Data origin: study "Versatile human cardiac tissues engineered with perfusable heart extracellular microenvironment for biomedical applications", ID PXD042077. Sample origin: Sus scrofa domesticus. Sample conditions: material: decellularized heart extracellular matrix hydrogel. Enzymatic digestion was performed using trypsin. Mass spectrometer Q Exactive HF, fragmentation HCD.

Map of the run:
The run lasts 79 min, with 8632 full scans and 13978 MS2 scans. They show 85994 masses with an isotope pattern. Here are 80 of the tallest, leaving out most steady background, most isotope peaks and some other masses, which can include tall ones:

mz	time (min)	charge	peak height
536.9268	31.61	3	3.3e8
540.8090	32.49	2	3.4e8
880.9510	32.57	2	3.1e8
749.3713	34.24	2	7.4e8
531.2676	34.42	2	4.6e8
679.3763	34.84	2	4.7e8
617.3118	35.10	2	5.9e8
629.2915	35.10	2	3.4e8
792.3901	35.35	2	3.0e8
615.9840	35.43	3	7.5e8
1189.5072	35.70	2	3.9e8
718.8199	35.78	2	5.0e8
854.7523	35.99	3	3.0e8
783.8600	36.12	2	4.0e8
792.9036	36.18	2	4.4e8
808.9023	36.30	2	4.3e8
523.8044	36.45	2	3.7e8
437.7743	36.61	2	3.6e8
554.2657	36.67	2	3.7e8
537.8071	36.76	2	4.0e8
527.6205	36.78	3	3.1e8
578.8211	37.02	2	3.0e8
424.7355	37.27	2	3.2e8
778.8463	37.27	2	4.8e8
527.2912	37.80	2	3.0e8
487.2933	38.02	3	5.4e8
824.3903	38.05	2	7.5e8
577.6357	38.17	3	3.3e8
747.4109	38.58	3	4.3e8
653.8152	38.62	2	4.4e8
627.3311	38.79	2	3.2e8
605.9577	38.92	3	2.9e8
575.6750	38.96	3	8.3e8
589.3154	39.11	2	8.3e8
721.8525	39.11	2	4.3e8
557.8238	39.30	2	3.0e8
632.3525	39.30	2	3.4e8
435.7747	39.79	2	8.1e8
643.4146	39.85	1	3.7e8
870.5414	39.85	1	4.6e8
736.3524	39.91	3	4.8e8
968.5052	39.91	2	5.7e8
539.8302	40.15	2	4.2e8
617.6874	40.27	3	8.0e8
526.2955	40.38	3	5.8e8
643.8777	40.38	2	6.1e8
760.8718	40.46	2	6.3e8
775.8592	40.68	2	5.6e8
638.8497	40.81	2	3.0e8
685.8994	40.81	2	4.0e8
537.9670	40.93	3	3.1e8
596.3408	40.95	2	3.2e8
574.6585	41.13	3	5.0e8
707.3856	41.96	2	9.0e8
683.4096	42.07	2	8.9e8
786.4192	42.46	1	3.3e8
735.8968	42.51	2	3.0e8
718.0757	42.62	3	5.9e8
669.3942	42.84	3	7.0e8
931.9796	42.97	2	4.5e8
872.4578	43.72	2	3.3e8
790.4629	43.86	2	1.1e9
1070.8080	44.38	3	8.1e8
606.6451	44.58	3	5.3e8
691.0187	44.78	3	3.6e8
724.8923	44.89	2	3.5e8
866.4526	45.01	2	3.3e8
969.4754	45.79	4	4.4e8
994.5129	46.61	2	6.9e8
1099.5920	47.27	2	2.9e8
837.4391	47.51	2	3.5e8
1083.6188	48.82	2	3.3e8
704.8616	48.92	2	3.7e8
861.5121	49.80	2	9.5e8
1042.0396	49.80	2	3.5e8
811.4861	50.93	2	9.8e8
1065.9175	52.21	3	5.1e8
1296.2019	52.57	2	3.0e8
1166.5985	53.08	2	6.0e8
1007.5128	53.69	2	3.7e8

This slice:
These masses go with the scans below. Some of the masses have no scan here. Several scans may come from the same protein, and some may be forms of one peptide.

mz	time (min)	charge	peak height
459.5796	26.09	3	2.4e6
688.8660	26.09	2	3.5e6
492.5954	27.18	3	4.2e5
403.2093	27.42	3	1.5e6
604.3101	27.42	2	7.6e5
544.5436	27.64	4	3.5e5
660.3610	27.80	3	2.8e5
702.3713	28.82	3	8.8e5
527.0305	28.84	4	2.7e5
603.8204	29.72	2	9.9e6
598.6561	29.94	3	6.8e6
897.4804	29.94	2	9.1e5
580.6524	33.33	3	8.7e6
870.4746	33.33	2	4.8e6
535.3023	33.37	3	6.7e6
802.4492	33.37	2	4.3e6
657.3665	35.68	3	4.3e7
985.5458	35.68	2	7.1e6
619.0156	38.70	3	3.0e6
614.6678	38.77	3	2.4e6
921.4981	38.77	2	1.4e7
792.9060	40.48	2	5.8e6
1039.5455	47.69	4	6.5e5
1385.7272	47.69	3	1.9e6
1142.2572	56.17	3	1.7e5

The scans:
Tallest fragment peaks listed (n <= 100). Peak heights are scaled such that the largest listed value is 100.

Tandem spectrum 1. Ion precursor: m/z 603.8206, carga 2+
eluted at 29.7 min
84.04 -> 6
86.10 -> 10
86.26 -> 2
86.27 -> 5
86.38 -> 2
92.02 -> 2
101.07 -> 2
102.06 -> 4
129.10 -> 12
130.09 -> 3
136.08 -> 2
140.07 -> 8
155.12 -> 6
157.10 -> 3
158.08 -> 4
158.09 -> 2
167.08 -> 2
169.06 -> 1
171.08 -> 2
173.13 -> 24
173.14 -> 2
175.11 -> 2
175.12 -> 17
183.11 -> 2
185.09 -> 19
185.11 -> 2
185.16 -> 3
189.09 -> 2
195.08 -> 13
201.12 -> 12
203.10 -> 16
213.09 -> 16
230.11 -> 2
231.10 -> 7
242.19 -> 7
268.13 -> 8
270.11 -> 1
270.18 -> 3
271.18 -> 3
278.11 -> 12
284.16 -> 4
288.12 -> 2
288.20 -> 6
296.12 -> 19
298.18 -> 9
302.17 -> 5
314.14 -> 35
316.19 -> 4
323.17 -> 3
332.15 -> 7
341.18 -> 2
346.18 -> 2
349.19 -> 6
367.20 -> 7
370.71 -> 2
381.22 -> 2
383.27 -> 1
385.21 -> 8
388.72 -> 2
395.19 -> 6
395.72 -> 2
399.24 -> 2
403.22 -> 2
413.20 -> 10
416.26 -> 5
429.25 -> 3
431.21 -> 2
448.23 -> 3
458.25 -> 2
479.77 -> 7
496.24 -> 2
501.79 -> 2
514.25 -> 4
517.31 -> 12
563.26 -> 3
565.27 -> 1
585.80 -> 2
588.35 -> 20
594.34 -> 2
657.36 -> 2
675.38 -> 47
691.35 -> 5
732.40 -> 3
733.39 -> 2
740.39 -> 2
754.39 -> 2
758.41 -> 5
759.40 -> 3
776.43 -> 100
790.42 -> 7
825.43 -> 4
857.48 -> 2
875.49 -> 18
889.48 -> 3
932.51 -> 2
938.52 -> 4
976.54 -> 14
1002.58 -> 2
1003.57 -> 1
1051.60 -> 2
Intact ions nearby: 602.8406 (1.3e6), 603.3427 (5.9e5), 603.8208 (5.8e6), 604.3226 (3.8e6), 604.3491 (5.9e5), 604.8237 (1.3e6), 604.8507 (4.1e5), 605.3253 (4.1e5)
Explained peaks: imm E-H2O = 84.04, imm L/I = 86.10, imm Q = 101.07, a(1)+ = 102.06, y(1)-NH3+ = 158.09, internal TS-H2O = 171.08, internal TV-CO = 173.13, y(1)+ = 175.12, internal TV-H2O = 183.11, internal TS = 189.09, internal TV = 201.12, a(2)+ = 203.10, b(2)-H2O+ = 213.09, internal TQ = 230.11, b(2)+ = 231.10, y(2)-NH3+ = 271.18, internal TTV-H2O = 284.16, y(2)+ = 288.20, internal TTV = 302.17, b(3)-H2O+ = 314.14, b(3)+ = 332.15, y(7)++ = 388.72, y(3)-NH3+ = 399.24, internal TTVT = 403.22, b(4)-H2O+ = 413.20, y(3)+ = 416.26, y(8)-H2O++ = 429.25, y(9)-H2O++ = 479.77, b(5)-H2O+ = 514.25, y(4)+ = 517.31, y(5)+ = 588.35, y(6)-H2O+ = 657.36, y(6)+ = 675.38, y(7)-H2O+ = 758.41, y(7)-NH3+ = 759.40, y(7)+ = 776.43, y(8)-H2O+ = 857.48, y(8)+ = 875.49, y(9)+ = 976.54
Call: ETTVTSATQIR
How sure: 0.99
From: Titin (A0A8D0P1X1)
Further peaks fit a co-eluting peptide: TTLVVKDC(cam)IR (2+, m/z 602.84): b(3)+ = 316.19, y(3)+ = 448.23, y(4)+ = 563.26, y(5)+ = 691.35, y(6)+ = 790.42, y(8)+ = 1002.58

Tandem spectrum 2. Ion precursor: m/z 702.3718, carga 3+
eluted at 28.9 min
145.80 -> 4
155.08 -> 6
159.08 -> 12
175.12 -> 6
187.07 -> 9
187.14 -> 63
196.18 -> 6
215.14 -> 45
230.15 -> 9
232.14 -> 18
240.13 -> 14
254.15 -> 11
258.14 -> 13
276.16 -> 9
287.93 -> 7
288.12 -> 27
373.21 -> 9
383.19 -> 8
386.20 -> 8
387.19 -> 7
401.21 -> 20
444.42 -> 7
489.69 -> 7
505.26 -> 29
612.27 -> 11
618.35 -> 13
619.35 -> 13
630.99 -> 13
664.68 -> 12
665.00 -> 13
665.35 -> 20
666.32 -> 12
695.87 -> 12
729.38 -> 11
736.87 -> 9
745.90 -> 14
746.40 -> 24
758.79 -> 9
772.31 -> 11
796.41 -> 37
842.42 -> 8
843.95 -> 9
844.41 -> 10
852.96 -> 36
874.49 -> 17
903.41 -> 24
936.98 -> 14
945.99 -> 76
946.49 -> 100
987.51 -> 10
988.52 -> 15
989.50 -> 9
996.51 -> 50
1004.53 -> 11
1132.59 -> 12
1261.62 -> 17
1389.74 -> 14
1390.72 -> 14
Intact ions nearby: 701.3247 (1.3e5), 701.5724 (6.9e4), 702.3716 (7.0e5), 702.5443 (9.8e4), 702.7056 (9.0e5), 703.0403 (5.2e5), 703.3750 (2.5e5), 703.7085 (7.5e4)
Explained peaks: internal TG = 159.08, internal GE = 187.07, a(2)+ = 187.14, b(2)+ = 215.14, internal TK = 230.15, b(3)-H2O+ = 254.15, y(2)-H2O+ = 258.14, y(2)+ = 276.16, internal TGE = 288.12, a(4)+ = 373.21, b(4)-H2O+ = 383.19, y(3)-H2O+ = 386.20, y(3)-NH3+ = 387.19, b(4)+ = 401.21, y(4)+ = 505.26, y(5)+ = 618.35, y(16)+++ = 630.99, y(6)-NH3+ = 729.38, y(12)++ = 745.90, y(6)+ = 746.40, y(13)++ = 796.41, y(14)-H2O++ = 843.95, y(14)++ = 852.96, y(7)+ = 874.49, y(16)-H2O++ = 936.98, y(16)++ = 945.99, y(16)++ 13C = 946.49, y(17)-H2O++ = 987.51, y(17)++ = 996.51, y(9)+ = 1132.59, y(10)+ = 1261.62, y(11)+ = 1389.74
Call: ITGEITTKEEQ(deam)KQITQEK
How sure: 0.95
From: Titin (A0A8D0P1X1)

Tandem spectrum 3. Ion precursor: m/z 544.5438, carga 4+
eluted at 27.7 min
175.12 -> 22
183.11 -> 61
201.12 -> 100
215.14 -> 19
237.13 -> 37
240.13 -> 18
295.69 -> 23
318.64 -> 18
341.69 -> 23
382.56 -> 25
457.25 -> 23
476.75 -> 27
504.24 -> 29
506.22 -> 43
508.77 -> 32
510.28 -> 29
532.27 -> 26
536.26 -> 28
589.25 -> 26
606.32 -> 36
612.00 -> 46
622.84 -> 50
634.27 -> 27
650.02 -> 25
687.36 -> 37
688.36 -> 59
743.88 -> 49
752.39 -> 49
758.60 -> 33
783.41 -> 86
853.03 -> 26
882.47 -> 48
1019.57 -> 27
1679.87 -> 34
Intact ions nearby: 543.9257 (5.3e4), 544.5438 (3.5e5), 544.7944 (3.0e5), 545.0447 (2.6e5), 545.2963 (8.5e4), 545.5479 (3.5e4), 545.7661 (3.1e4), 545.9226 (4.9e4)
Explained peaks: y(1)+ = 175.12, a(2)+ = 201.12, internal IT = 215.14, internal VH = 237.13, y(5)++ = 341.69, y(8)++ = 510.28, y(15)+++ = 612.00, y(11)++ = 688.36, y(12)-NH3++ = 743.88, y(12)++ = 752.39, y(6)+ = 783.41, y(7)+ = 882.47
Call: EVITTKQEQVHVTHEQIR
How sure: 0.90
From: Titin (A0A8D0P1X1)

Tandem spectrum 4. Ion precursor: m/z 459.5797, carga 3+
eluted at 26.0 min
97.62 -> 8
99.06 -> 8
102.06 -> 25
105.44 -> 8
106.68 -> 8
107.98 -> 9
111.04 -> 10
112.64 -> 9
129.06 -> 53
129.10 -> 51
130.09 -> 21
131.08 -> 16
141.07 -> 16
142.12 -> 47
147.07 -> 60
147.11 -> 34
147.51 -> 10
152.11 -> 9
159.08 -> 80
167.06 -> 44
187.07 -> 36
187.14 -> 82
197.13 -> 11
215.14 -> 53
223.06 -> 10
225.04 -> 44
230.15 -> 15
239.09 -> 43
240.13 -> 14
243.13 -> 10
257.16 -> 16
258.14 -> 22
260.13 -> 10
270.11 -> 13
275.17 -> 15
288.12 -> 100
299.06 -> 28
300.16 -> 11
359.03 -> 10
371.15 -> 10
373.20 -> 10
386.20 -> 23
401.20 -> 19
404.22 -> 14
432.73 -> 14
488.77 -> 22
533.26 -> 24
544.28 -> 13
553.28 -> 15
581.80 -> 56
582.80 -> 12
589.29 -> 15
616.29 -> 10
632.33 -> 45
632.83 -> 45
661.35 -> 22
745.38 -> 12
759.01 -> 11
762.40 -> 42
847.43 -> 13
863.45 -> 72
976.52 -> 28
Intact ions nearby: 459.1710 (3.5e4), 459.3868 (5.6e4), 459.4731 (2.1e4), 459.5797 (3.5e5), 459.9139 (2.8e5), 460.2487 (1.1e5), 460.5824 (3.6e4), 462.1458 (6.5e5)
Compared with scan 2, this peptide measures about 728.38 Da lighter. Recurring here: scan 2's b(2)+ and b(4)+. Moved by the same mass, divided by the ion's charge: that scan's y(9)+ to 404.22 (y(3)+ here), y(10)+ to 533.26 (y(4)+ here), y(11)+ to 661.35 (y(5)+ here), y(14)++ to 488.77 (y(8)++ here), y(16)++ to 581.80 (y(10)++ here).
Explained peaks: imm E = 102.06, y(1)-H2O+ = 129.10, y(1)-NH3+ = 130.09, y(1)+ = 147.11, a(2)+ = 187.14, b(2)-H2O+ = 197.13, b(2)+ = 215.14, y(2)-H2O+ = 257.16, y(2)-NH3+ = 258.14, internal TGE-H2O = 270.11, y(2)+ = 275.17, internal TGE = 288.12, internal GEI = 300.16, y(3)-H2O+ = 386.20, b(4)+ = 401.20, y(3)+ = 404.22, y(8)++ = 488.77, y(4)+ = 533.26, y(9)-H2O++ = 544.28, y(9)++ = 553.28, y(10)++ = 581.80, y(11)++ = 632.33, y(11)++ 13C = 632.83, y(5)+ = 661.35, y(6)-NH3+ = 745.38, y(6)+ = 762.40, y(7)+ = 863.45, y(8)+ = 976.52
Call: ITGEITTKEEQK
How sure: 0.99
From: Titin (A0A8D0P1X1)

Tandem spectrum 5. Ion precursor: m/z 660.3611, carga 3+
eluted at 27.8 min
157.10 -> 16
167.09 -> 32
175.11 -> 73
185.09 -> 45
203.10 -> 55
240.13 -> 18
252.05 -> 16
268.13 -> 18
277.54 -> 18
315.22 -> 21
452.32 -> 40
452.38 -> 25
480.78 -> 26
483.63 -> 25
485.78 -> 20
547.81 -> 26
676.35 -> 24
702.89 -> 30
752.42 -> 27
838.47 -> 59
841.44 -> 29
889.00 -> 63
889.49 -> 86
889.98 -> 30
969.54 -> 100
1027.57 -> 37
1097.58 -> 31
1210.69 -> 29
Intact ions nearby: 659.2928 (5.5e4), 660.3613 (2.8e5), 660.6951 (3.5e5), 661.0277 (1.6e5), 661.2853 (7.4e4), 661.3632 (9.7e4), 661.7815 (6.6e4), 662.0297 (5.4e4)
Explained peaks: a(2)+ = 175.11, b(2)-H2O+ = 185.09, b(2)+ = 203.10, y(11)++ = 702.89, y(12)++ = 752.42, y(14)++ = 838.47, y(15)++ = 889.00, y(15)++ 13C = 889.49, y(8)+ = 969.54, y(10)+ = 1210.69
Call: TTTTAVH(cam)IQPAQEQIRK
How sure: 0.40
From: Titin (A0A8D0P1X1), if the peptide is right

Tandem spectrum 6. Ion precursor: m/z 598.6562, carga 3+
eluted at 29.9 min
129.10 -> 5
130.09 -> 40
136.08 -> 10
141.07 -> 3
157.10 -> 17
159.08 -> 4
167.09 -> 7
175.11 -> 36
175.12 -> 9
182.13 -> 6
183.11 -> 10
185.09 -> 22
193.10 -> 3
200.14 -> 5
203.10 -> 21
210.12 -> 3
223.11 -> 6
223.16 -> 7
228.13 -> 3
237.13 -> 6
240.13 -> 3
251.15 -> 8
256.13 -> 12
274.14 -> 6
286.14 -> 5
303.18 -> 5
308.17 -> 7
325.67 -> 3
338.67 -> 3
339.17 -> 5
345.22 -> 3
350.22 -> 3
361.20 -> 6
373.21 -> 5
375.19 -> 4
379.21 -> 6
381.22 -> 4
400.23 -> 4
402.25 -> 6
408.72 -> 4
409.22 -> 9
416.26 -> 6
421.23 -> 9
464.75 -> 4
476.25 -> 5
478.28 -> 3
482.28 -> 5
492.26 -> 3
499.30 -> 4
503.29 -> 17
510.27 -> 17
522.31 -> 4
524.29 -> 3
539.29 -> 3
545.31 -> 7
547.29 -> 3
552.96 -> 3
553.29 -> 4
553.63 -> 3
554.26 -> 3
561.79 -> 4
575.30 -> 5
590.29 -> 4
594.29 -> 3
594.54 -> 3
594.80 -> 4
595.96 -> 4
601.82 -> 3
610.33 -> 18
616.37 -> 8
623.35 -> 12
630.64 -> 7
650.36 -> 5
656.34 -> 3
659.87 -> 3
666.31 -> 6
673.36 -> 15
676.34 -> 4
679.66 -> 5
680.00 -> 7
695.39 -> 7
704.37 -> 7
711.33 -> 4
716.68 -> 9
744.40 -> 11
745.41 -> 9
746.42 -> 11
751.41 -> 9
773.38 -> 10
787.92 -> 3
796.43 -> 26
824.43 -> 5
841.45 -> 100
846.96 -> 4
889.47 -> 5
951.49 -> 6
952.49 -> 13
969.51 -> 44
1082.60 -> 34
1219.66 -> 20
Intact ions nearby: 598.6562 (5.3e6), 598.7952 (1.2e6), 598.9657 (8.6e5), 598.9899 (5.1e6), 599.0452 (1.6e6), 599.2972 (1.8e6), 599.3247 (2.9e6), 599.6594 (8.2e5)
Explained peaks: a(2)+ = 175.11, y(1)+ = 175.12, b(2)-H2O+ = 185.09, b(2)+ = 203.10, internal HI-CO = 223.16, internal VH = 237.13, internal HI = 251.15, internal TTA-H2O = 256.13, internal TTA = 274.14, b(3)-H2O+ = 286.14, internal AVH = 308.17, internal VHI = 350.22, internal HIQ = 379.21, internal TAVH = 409.22, y(3)+ = 416.26, y(7)++ = 421.23, y(8)-H2O++ = 476.25, internal VHIQ = 478.28, y(4)+ = 545.31, internal PAQEQ = 554.26, b(6)+ = 575.30, y(10)-NH3++ = 601.82, y(10)++ = 610.33, y(5)-NH3+ = 656.34, y(11)++ = 659.87, y(5)+ = 673.36, y(12)++ = 695.39, y(6)+ = 744.40, y(14)-NH3++ = 787.92, y(14)++ = 796.43, y(7)-NH3+ = 824.43, y(7)+ = 841.45, y(15)++ = 846.96, y(8)-H2O+ = 951.49, y(8)-NH3+ = 952.49, y(8)+ = 969.51, y(9)+ = 1082.60, y(10)+ = 1219.66
Call: TTTTAVHIQPAQEQIR
How sure: 0.99
From: Titin (A0A8D0P1X1)

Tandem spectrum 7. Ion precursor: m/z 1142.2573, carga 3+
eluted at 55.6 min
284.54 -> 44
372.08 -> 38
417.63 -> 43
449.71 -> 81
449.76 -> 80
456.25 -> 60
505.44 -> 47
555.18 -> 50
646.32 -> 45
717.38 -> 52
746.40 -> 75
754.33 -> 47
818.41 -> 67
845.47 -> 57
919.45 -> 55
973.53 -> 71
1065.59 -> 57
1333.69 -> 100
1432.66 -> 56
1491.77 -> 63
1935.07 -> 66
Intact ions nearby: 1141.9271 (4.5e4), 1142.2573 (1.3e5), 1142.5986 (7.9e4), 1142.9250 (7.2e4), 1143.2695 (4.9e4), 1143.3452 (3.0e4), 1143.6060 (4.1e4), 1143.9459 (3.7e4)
Explained peaks: y(10)-H2O++ = 449.76, y(8)+ = 746.40, b(7)+ = 818.41, y(9)+ = 845.47, b(8)+ = 919.45, y(11)+ = 973.53, y(15)+ = 1333.69, y(17)+ = 1491.77
Call: YGIQEQVTISGAAGAAASVSASAAFAAGAVATGAAEVK with an M+1 precursor
How sure: 0.60
From: Titin (A0A8D0P1X1), if the peptide is right

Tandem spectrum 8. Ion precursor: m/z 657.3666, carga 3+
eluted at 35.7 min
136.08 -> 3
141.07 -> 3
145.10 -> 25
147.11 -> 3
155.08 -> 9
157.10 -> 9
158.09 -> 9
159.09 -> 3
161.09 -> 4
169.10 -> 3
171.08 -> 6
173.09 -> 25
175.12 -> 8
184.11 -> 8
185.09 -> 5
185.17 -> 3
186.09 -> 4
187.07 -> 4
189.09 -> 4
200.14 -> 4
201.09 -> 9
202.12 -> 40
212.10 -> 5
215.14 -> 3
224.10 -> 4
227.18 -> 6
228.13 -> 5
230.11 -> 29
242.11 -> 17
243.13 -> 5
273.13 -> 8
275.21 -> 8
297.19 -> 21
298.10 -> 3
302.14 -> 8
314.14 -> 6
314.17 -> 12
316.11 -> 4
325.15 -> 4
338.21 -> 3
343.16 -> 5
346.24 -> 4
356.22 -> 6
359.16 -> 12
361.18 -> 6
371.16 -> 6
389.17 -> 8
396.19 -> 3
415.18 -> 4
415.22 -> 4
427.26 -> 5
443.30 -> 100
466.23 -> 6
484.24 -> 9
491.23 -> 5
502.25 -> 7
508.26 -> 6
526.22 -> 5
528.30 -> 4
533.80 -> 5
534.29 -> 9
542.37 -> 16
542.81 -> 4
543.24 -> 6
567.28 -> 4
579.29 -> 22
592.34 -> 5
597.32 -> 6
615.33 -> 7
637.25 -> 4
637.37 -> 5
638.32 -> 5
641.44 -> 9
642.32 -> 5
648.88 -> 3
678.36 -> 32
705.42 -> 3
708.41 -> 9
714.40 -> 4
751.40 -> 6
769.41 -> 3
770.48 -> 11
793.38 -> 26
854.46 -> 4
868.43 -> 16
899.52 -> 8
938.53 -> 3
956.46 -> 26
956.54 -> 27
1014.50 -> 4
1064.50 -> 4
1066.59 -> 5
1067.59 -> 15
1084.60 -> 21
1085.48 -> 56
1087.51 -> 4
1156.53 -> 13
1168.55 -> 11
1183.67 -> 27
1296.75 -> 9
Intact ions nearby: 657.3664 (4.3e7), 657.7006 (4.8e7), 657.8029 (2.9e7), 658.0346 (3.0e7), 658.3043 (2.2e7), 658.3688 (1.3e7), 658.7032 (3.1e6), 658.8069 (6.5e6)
Explained peaks: a(2)+ = 145.10, y(1)+ = 147.11, b(2)-H2O+ = 155.08, b(2)+ = 173.09, b(3)-H2O+ = 242.11, y(2)+ = 275.21, internal PAK = 297.19, internal GEE-H2O = 298.10, internal TAE = 302.14, internal AEL = 314.17, internal GEE = 316.11, internal ELL-H2O = 338.21, b(4)-H2O+ = 343.16, y(3)+ = 346.24, internal ELL = 356.22, internal STAE = 389.17, internal GEEV = 415.18, internal AELL = 427.26, y(4)+ = 443.30, y(10)-H2O++ = 533.80, y(10)-NH3++ = 534.29, y(5)+ = 542.37, y(10)++ = 542.81, b(6)-H2O+ = 543.24, y(11)++ = 592.34, y(6)+ = 641.44, y(12)++ = 648.88, y(13)++ = 705.42, b(8)-H2O+ = 769.41, y(7)+ = 770.48, y(8)+ = 899.52, y(9)-H2O+ = 938.53, y(9)+ = 956.54, y(10)-H2O+ = 1066.59, y(10)+ = 1084.60, y(11)+ = 1183.67, y(12)+ = 1296.75
Call: ATSTAELLVQGEEVVPAKK
How sure: 0.99
From: Titin (A0A8D0P1X1)

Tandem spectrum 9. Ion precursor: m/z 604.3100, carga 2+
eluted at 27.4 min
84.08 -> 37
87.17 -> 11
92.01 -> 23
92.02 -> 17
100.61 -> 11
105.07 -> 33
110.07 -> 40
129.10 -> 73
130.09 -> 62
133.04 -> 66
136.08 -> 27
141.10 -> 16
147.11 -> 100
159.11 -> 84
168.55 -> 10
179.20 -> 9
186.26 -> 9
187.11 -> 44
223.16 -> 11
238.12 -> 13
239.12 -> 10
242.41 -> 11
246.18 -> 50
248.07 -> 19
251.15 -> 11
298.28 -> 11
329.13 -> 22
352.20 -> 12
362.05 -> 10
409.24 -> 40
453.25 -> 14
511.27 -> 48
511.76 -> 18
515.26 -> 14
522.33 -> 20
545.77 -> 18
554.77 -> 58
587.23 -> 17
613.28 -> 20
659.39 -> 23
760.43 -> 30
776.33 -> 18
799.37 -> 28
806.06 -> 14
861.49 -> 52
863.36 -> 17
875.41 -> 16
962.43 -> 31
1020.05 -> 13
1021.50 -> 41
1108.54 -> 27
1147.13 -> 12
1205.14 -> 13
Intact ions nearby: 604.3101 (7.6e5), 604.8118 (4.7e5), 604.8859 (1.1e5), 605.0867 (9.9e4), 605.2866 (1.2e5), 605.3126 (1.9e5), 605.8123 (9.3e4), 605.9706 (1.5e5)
Explained peaks: imm K-NH3 = 84.08, imm H = 110.07, y(1)-H2O+ = 129.10, y(1)-NH3+ = 130.09, imm C(cam) = 133.04, imm Y = 136.08, y(1)+ = 147.11, a(2)+ = 159.11, b(2)+ = 187.11, internal HL-CO = 223.16, y(2)+ = 246.18, internal SC(cam) = 248.07, internal HL = 251.15, b(3)-H2O+ = 329.13, internal THL = 352.20, y(3)+ = 409.24, y(8)++ = 511.27, internal THLY = 515.26, y(4)+ = 522.33, y(9)-H2O++ = 545.77, y(9)++ = 554.77, y(5)+ = 659.39, y(6)+ = 760.43, b(7)+ = 799.37, y(7)+ = 861.49, b(8)+ = 962.43, y(8)+ = 1021.50, y(9)+ = 1108.54
Call: VSC(cam)TTHLYVK
How sure: 0.99
From: a variant or close relative of Titin (A0A8D0P1X1)

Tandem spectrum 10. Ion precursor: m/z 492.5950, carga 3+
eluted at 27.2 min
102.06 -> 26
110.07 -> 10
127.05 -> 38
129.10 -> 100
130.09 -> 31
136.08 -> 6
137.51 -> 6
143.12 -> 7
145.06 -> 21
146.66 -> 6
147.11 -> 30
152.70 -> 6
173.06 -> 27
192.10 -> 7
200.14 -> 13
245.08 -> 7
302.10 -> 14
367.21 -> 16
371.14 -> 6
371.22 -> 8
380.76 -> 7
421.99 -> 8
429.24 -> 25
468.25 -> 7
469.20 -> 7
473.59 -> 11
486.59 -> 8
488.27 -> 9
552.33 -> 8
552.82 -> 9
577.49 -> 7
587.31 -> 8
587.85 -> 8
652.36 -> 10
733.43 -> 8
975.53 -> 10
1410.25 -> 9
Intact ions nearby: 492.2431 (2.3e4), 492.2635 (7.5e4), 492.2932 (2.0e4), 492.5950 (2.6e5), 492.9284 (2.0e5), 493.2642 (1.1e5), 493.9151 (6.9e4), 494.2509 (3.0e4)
Explained peaks: imm E = 102.06, y(1)-H2O+ = 129.10, y(1)-NH3+ = 130.09, a(2)+ = 145.06, y(1)+ = 147.11, b(2)+ = 173.06, b(3)+ = 302.10, y(6)++ = 367.21, y(12)+++ = 473.59, precursor-H2O+++ = 486.59, y(8)++ = 488.27, y(9)++ = 552.33, y(10)++ = 587.85, y(11)++ = 652.36, y(6)+ = 733.43, y(8)+ = 975.53
Call: GDEAKLEIRDTTK
How sure: 0.99
From: a variant or close relative of Titin (A0A8D0P1X1)

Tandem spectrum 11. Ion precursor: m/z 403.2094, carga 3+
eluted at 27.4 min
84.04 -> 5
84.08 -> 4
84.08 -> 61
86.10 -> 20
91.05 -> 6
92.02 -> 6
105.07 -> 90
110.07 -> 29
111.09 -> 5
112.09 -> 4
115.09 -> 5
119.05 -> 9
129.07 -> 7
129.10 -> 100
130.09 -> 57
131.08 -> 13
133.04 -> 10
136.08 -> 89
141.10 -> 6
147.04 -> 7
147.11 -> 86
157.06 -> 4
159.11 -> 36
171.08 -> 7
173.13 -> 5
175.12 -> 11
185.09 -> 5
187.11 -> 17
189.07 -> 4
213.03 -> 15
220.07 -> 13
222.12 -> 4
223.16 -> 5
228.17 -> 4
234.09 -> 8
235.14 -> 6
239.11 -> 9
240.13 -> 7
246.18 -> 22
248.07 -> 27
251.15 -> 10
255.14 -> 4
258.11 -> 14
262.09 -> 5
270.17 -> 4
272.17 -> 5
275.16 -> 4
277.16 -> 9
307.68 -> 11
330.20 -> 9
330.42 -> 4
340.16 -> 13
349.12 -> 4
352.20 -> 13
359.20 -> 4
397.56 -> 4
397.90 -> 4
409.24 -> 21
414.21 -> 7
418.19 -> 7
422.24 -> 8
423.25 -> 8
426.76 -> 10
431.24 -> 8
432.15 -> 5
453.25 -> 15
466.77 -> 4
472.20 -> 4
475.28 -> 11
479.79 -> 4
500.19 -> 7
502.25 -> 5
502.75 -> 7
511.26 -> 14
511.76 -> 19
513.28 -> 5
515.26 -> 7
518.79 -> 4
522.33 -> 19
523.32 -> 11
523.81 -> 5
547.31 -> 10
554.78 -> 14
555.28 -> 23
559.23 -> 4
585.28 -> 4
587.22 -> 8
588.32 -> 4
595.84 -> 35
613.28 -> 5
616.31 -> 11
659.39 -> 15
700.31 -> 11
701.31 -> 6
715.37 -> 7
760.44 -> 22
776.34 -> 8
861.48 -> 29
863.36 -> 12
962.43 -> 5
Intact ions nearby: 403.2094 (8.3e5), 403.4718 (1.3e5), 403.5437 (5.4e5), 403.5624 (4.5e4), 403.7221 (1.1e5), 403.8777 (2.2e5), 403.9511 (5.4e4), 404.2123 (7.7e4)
Same neutral mass as scan 9, at another charge and at about the same time. Recurring here: that scan's y(2)+, y(3)+, y(4)+, y(5)+, y(6)+, y(7)+, y(8)++ and y(9)++.
Explained peaks: imm K-NH3 = 84.08, imm L/I = 86.10, imm H = 110.07, y(1)-H2O+ = 129.10, y(1)-NH3+ = 130.09, imm C(cam) = 133.04, imm Y = 136.08, y(1)+ = 147.11, a(2)+ = 159.11, b(2)+ = 187.11, y(2)-H2O+ = 228.17, y(2)+ = 246.18, y(5)++ = 330.20, internal TTH = 340.16, internal SC(cam)T = 349.12, internal THL = 352.20, y(3)+ = 409.24, internal HLY = 414.21, y(7)-H2O++ = 422.24, y(7)++ = 431.24, internal TTHL = 453.25, internal C(cam)TTH = 500.19, y(8)-H2O++ = 502.25, y(8)-NH3++ = 502.75, y(8)++ = 511.26, internal HLYV = 513.28, internal THLY = 515.26, y(4)+ = 522.33, y(9)++ = 554.78, y(5)+ = 659.39, y(6)+ = 760.44, y(7)+ = 861.48, b(8)+ = 962.43
Call: VSC(cam)TTHLYVK
How sure: 0.99
From: a variant or close relative of Titin (A0A8D0P1X1)

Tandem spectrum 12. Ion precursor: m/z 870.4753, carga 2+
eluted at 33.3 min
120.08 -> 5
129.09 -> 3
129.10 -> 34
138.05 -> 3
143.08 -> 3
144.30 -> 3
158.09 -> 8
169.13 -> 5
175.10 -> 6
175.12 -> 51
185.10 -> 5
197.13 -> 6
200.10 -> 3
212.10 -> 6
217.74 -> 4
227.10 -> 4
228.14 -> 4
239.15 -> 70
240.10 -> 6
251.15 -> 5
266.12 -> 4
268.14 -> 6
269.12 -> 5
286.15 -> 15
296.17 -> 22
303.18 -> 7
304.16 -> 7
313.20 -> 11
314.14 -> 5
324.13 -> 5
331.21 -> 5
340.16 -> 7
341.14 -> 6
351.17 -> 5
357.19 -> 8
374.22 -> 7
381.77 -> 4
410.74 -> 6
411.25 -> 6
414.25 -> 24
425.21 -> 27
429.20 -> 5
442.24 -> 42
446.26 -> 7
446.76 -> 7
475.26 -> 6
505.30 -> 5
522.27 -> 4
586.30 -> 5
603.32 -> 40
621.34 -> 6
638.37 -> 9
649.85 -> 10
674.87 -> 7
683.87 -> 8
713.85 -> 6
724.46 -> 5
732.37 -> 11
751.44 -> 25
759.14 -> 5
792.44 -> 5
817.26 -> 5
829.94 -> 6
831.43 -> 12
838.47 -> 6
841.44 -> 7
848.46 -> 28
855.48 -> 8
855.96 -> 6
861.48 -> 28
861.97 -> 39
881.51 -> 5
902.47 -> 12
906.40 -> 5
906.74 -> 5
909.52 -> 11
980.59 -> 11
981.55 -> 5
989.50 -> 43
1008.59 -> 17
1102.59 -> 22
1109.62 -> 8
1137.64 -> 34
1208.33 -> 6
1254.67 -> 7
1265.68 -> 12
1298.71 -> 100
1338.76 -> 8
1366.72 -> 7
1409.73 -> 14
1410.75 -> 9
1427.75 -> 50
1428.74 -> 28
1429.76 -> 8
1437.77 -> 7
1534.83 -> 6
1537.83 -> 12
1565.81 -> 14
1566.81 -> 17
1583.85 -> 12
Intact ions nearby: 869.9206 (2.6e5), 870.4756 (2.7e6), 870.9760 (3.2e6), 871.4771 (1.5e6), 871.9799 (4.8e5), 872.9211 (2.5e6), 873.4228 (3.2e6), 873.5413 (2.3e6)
Explained peaks: a(1)+ = 129.10, y(1)-NH3+ = 158.09, internal PV-CO = 169.13, y(1)+ = 175.12, internal PV = 197.13, internal AQ = 200.10, internal EP = 227.10, y(2)-NH3+ = 286.15, b(2)-NH3+ = 296.17, y(2)+ = 303.18, b(2)+ = 313.20, y(3)-NH3+ = 357.19, y(3)+ = 374.22, b(7)-H2O++ = 410.74, a(3)+ = 414.25, b(3)-NH3+ = 425.21, b(3)+ = 442.24, b(8)-H2O++ = 446.26, b(8)-H2O++ 13C = 446.76, y(4)+ = 475.26, b(4)-NH3+ = 522.27, y(5)-NH3+ = 586.30, y(5)+ = 603.32, b(5)-NH3+ = 621.34, b(5)+ = 638.37, y(12)++ = 649.85, b(12)-H2O++ = 674.87, b(12)++ = 683.87, y(6)+ = 732.37, b(6)+ = 751.44, y(14)++ = 792.44, y(7)+ = 831.43, b(7)+ = 838.47, precursor-H2O++ = 861.48, precursor-NH3++ = 861.97, y(8)+ = 902.47, b(8)+ = 909.52, a(9)+ = 980.59, y(9)+ = 989.50, b(9)+ = 1008.59, y(10)+ = 1102.59, b(10)+ = 1137.64, b(11)+ = 1265.68, y(12)+ = 1298.71, b(12)+ = 1366.72, y(13)-H2O+ = 1409.73, y(13)+ = 1427.75, b(13)+ = 1437.77, a(14)+ = 1537.83, b(14)+ = 1565.81, y(14)-NH3+ = 1566.81, y(14)+ = 1583.85
Call: (cam)-VREPVISAVEQTAQR
How sure: 0.90
From: Titin (A0A8D0P1X1)

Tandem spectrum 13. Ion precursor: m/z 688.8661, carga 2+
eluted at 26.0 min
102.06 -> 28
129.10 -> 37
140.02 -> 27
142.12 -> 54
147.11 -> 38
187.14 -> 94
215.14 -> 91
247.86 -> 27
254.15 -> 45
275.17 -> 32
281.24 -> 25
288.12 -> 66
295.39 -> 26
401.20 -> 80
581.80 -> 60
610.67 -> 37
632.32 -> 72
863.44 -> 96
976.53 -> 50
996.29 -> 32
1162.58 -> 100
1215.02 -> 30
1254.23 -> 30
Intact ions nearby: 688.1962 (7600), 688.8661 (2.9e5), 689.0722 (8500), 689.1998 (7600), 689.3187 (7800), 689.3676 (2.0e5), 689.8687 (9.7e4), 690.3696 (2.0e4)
The same neutral mass as scan 4, at another charge and at about the same time. Recurring here: scan 4's b(2)+, b(4)+, y(1)+, y(2)+, y(7)+, y(8)+, y(10)++ and y(11)++.
Explained peaks: imm E = 102.06, y(1)-H2O+ = 129.10, y(1)+ = 147.11, a(2)+ = 187.14, b(2)+ = 215.14, b(3)-H2O+ = 254.15, y(2)+ = 275.17, internal TGE = 288.12, b(4)+ = 401.20, y(10)++ = 581.80, y(11)++ = 632.32, y(7)+ = 863.44, y(8)+ = 976.53, y(10)+ = 1162.58
Call: ITGEITTKEEQK
How sure: 0.99
From: Titin (A0A8D0P1X1)

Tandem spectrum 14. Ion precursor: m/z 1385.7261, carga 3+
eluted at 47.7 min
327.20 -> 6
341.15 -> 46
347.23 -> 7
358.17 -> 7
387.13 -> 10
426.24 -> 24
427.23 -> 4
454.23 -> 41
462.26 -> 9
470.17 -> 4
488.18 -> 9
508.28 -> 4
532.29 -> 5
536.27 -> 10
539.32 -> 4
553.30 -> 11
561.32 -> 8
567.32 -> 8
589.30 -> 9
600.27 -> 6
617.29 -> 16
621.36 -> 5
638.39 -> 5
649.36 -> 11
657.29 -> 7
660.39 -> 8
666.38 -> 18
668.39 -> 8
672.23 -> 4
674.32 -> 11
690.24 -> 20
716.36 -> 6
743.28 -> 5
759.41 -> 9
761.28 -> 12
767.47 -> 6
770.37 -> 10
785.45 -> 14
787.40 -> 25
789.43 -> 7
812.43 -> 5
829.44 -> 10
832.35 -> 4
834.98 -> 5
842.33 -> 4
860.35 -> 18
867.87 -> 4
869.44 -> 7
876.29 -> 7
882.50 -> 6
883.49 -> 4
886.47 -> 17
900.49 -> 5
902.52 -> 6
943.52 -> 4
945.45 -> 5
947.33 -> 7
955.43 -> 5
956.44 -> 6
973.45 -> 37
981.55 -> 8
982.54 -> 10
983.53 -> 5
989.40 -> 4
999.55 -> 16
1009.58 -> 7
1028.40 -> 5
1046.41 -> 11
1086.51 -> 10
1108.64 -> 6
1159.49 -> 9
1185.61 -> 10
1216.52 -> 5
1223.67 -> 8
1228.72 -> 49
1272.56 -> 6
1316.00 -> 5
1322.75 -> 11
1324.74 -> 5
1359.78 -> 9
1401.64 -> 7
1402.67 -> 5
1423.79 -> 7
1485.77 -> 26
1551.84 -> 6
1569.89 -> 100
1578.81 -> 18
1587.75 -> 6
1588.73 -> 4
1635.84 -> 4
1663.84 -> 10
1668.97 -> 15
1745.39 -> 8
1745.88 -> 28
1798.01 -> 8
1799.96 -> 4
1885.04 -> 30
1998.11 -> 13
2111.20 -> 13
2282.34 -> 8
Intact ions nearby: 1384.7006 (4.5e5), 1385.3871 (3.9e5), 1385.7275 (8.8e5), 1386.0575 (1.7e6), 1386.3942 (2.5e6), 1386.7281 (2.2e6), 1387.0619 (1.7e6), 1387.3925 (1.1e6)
Explained peaks: internal PTK = 327.20, internal PEN = 341.15, y(3)+ = 347.23, internal EPC(cam) = 387.13, internal LPEN = 454.23, y(4)+ = 462.26, internal PC(cam)ET = 488.18, b(5)-NH3+ = 536.27, b(5)+ = 553.30, y(5)+ = 561.32, internal PENIY = 617.29, a(6)+ = 638.39, b(6)-NH3+ = 649.36, y(6)+ = 660.39, b(6)+ = 666.38, internal PTKLEV = 668.39, internal PC(cam)ETSD = 690.24, y(14)++ = 785.45, y(7)+ = 789.43, b(7)-NH3+ = 812.43, b(7)+ = 829.44, y(15)++ = 834.98, b(8)-NH3+ = 869.44, b(8)+ = 886.47, y(8)+ = 902.52, b(9)+ = 999.55, b(11)+ = 1185.61, y(11)+ = 1228.72, y(27)++ = 1485.77, y(14)+ = 1569.89, y(29)++ = 1578.81, y(15)+ = 1668.97, y(32)++ = 1745.39, y(32)++ 13C = 1745.88, y(16)+ = 1798.01, y(17)+ = 1885.04, y(18)+ = 1998.11, y(19)+ = 2111.20
Call: VLPENIYGIGEPC(cam)ETSDAVLISEVPLMPTKLEVVDVTK
How sure: 0.99
From: a variant or close relative of Titin (A0A8D0P1X1)

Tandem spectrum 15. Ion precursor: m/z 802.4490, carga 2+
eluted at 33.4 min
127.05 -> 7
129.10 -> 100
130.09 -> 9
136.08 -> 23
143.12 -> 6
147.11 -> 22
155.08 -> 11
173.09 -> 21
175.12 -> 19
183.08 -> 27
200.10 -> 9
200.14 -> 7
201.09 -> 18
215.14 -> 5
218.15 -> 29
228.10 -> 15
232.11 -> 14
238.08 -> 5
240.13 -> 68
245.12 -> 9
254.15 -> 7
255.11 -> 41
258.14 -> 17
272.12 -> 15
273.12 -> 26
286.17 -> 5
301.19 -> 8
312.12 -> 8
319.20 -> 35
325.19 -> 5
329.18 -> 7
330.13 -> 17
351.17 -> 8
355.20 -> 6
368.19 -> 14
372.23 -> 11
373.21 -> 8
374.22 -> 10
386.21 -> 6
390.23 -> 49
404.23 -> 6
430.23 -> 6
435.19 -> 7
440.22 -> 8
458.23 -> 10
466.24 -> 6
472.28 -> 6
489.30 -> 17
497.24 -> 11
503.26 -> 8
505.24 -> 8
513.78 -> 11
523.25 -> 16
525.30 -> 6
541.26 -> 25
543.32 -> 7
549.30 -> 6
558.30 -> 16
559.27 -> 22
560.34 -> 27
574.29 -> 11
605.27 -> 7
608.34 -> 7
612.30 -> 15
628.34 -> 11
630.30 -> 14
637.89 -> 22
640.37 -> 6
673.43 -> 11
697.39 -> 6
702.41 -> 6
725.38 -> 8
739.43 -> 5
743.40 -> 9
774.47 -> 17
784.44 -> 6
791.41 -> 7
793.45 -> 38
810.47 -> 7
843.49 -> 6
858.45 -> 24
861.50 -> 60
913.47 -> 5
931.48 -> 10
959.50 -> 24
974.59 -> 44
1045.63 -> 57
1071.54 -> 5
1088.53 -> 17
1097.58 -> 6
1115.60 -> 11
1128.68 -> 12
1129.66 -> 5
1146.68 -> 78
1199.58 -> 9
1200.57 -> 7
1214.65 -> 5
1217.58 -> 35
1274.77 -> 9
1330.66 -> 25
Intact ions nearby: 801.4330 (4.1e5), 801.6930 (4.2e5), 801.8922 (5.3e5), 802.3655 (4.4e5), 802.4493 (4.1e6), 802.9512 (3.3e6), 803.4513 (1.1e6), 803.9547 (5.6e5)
Explained peaks: y(1)-H2O+ = 129.10, y(1)-NH3+ = 130.09, y(1)+ = 147.11, a(2)+ = 173.09, b(2)-H2O+ = 183.08, y(2)-H2O+ = 200.14, b(2)+ = 201.09, internal TI = 215.14, y(2)+ = 218.15, internal EK-H2O = 240.13, internal EK = 258.14, internal TAL = 286.17, y(3)-H2O+ = 301.19, b(3)-H2O+ = 312.12, y(3)+ = 319.20, internal AEK = 329.18, b(3)+ = 330.13, y(4)-H2O+ = 372.23, y(4)-NH3+ = 373.21, y(4)+ = 390.23, a(4)+ = 430.23, b(4)-H2O+ = 440.22, b(4)+ = 458.23, b(9)++ = 466.24, y(5)-NH3+ = 472.28, y(5)+ = 489.30, b(10)-H2O++ = 513.78, b(5)-H2O+ = 541.26, y(6)-NH3+ = 543.32, b(11)-H2O++ = 549.30, b(11)++ = 558.30, b(5)+ = 559.27, y(6)+ = 560.34, b(6)-H2O+ = 612.30, b(6)+ = 630.30, y(13)++ = 637.89, y(7)+ = 673.43, y(14)++ = 702.41, b(7)-H2O+ = 725.38, b(7)+ = 743.40, y(8)+ = 774.47, precursor-H2O++ = 793.45, y(9)-H2O+ = 843.49, y(9)+ = 861.50, b(9)-H2O+ = 913.47, b(9)+ = 931.48, y(10)+ = 974.59, y(11)+ = 1045.63, b(11)-H2O+ = 1097.58, b(11)+ = 1115.60, y(12)-NH3+ = 1129.66, y(12)+ = 1146.68, b(12)+ = 1214.65, y(13)+ = 1274.77
Call: EAEKTALSTIAVATAK
How sure: 0.99
From: Titin (A0A8D0P1X1)

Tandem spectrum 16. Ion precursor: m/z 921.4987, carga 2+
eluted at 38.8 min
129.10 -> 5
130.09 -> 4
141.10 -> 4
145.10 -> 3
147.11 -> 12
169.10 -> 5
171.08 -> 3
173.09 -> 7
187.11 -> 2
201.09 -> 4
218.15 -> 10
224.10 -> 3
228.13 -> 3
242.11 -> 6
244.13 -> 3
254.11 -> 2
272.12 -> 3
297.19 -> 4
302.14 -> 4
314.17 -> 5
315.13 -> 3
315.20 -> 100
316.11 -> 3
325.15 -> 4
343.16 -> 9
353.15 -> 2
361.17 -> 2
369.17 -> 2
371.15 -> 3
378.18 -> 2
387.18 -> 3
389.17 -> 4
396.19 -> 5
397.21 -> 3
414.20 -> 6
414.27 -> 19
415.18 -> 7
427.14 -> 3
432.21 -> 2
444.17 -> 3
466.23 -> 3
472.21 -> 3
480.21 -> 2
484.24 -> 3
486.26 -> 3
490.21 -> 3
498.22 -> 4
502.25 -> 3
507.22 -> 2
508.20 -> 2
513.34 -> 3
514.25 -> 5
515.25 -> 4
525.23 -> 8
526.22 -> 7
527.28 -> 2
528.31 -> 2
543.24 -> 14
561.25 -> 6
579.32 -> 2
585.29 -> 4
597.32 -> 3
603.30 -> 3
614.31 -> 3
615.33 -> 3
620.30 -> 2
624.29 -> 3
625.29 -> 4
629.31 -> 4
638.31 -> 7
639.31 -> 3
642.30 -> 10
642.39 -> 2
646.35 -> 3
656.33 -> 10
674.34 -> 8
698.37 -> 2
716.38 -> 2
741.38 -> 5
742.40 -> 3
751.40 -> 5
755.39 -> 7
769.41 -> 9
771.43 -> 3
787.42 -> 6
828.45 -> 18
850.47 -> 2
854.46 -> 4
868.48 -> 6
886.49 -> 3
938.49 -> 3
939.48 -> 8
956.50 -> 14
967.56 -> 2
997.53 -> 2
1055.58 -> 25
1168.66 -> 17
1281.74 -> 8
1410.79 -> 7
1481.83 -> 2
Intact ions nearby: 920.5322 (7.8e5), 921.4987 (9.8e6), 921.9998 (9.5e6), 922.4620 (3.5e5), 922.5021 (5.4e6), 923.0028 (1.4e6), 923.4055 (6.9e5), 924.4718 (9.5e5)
Against scan 8, the neutral mass is about 128.10 Da lighter. Shared peaks include that scan's b(2)+ and y(1)+. Shifted by that mass: scan 8's y(3)+ to 218.15 (y(2)+ here), y(4)+ to 315.20 (y(3)+ here), y(5)+ to 414.27 (y(4)+ here), y(6)+ to 513.34 (y(5)+ here), y(8)+ to 771.43 (y(7)+ here).
Explained peaks: y(1)-H2O+ = 129.10, y(1)-NH3+ = 130.09, internal PA-CO = 141.10, a(2)+ = 145.10, y(1)+ = 147.11, internal PA = 169.10, b(2)+ = 173.09, internal AE = 201.09, y(2)+ = 218.15, internal VQ = 228.13, b(3)-H2O+ = 242.11, y(3)-H2O+ = 297.19, internal TAE = 302.14, internal AEL = 314.17, internal QGE = 315.13, y(3)+ = 315.20, internal GEE = 316.11, b(4)-H2O+ = 343.16, b(4)+ = 361.17, internal STAE = 389.17, b(5)-H2O+ = 414.20, y(4)+ = 414.27, b(5)+ = 432.21, internal QGEE = 444.17, y(5)+ = 513.34, b(6)-H2O+ = 543.24, b(6)+ = 561.25, a(7)+ = 646.35, b(7)-H2O+ = 656.33, b(7)+ = 674.34, b(8)-H2O+ = 769.41, y(7)+ = 771.43, b(8)+ = 787.42, y(8)+ = 828.45, b(9)-H2O+ = 868.48, b(9)+ = 886.49, y(9)-H2O+ = 938.49, y(9)-NH3+ = 939.48, y(9)+ = 956.50, b(10)-NH3+ = 997.53, y(10)+ = 1055.58, y(11)+ = 1168.66, y(12)+ = 1281.74, y(13)+ = 1410.79, y(14)+ = 1481.83
Call: ATSTAELLVQGEEVVPAK
How sure: 0.99
From: Titin (A0A8D0P1X1)

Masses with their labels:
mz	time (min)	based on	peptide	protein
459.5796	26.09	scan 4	ITGEITTKEEQK	Titin (A0A8D0P1X1)
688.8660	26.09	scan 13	ITGEITTKEEQK	Titin (A0A8D0P1X1)
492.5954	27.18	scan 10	GDEAKLEIRDTTK	a variant or close relative of Titin (A0A8D0P1X1)
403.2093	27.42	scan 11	VSC(cam)TTHLYVK	a variant or close relative of Titin (A0A8D0P1X1)
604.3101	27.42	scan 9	VSC(cam)TTHLYVK	a variant or close relative of Titin (A0A8D0P1X1)
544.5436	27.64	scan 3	EVITTKQEQVHVTHEQIR	Titin (A0A8D0P1X1)
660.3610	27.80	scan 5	TTTTAVH(cam)IQPAQEQIRK (only a guess)	Titin (A0A8D0P1X1), if the peptide is right
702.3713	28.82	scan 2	ITGEITTKEEQ(deam)KQITQEK	Titin (A0A8D0P1X1)
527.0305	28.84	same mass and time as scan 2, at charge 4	ITGEITTKEEQ(deam)KQITQEK	Titin (A0A8D0P1X1)
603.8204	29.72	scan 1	ETTVTSATQIR	Titin (A0A8D0P1X1)
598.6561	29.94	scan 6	TTTTAVHIQPAQEQIR	Titin (A0A8D0P1X1)
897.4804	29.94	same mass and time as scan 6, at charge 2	TTTTAVHIQPAQEQIR	Titin (A0A8D0P1X1)
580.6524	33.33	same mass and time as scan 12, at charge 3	(cam)-VREPVISAVEQTAQR	Titin (A0A8D0P1X1)
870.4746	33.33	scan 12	(cam)-VREPVISAVEQTAQR	Titin (A0A8D0P1X1)
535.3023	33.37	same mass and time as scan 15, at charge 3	EAEKTALSTIAVATAK	Titin (A0A8D0P1X1)
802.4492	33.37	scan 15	EAEKTALSTIAVATAK	Titin (A0A8D0P1X1)
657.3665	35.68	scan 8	ATSTAELLVQGEEVVPAKK	Titin (A0A8D0P1X1)
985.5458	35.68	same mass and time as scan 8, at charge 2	ATSTAELLVQGEEVVPAKK	Titin (A0A8D0P1X1)
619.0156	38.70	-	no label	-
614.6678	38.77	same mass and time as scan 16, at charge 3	ATSTAELLVQGEEVVPAK	Titin (A0A8D0P1X1)
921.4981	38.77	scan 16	ATSTAELLVQGEEVVPAK	Titin (A0A8D0P1X1)
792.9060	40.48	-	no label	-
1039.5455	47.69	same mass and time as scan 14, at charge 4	VLPENIYGIGEPC(cam)ETSDAVLISEVPLMPTKLEVVDVTK	a variant or close relative of Titin (A0A8D0P1X1)
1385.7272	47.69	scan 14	VLPENIYGIGEPC(cam)ETSDAVLISEVPLMPTKLEVVDVTK	a variant or close relative of Titin (A0A8D0P1X1)
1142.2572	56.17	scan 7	YGIQEQVTISGAAGAAASVSASAAFAAGAVATGAAEVK with an M+1 precursor (uncertain)	Titin (A0A8D0P1X1), if the peptide is right

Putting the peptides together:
- Scans 1, 2, 3, 4, 6, 8, 9, 10, 11, 12, 13, 14, 15 and 16: 12 peptides of Titin (A0A8D0P1X1) or of its close relatives. Scans 5 and 7 may belong here too.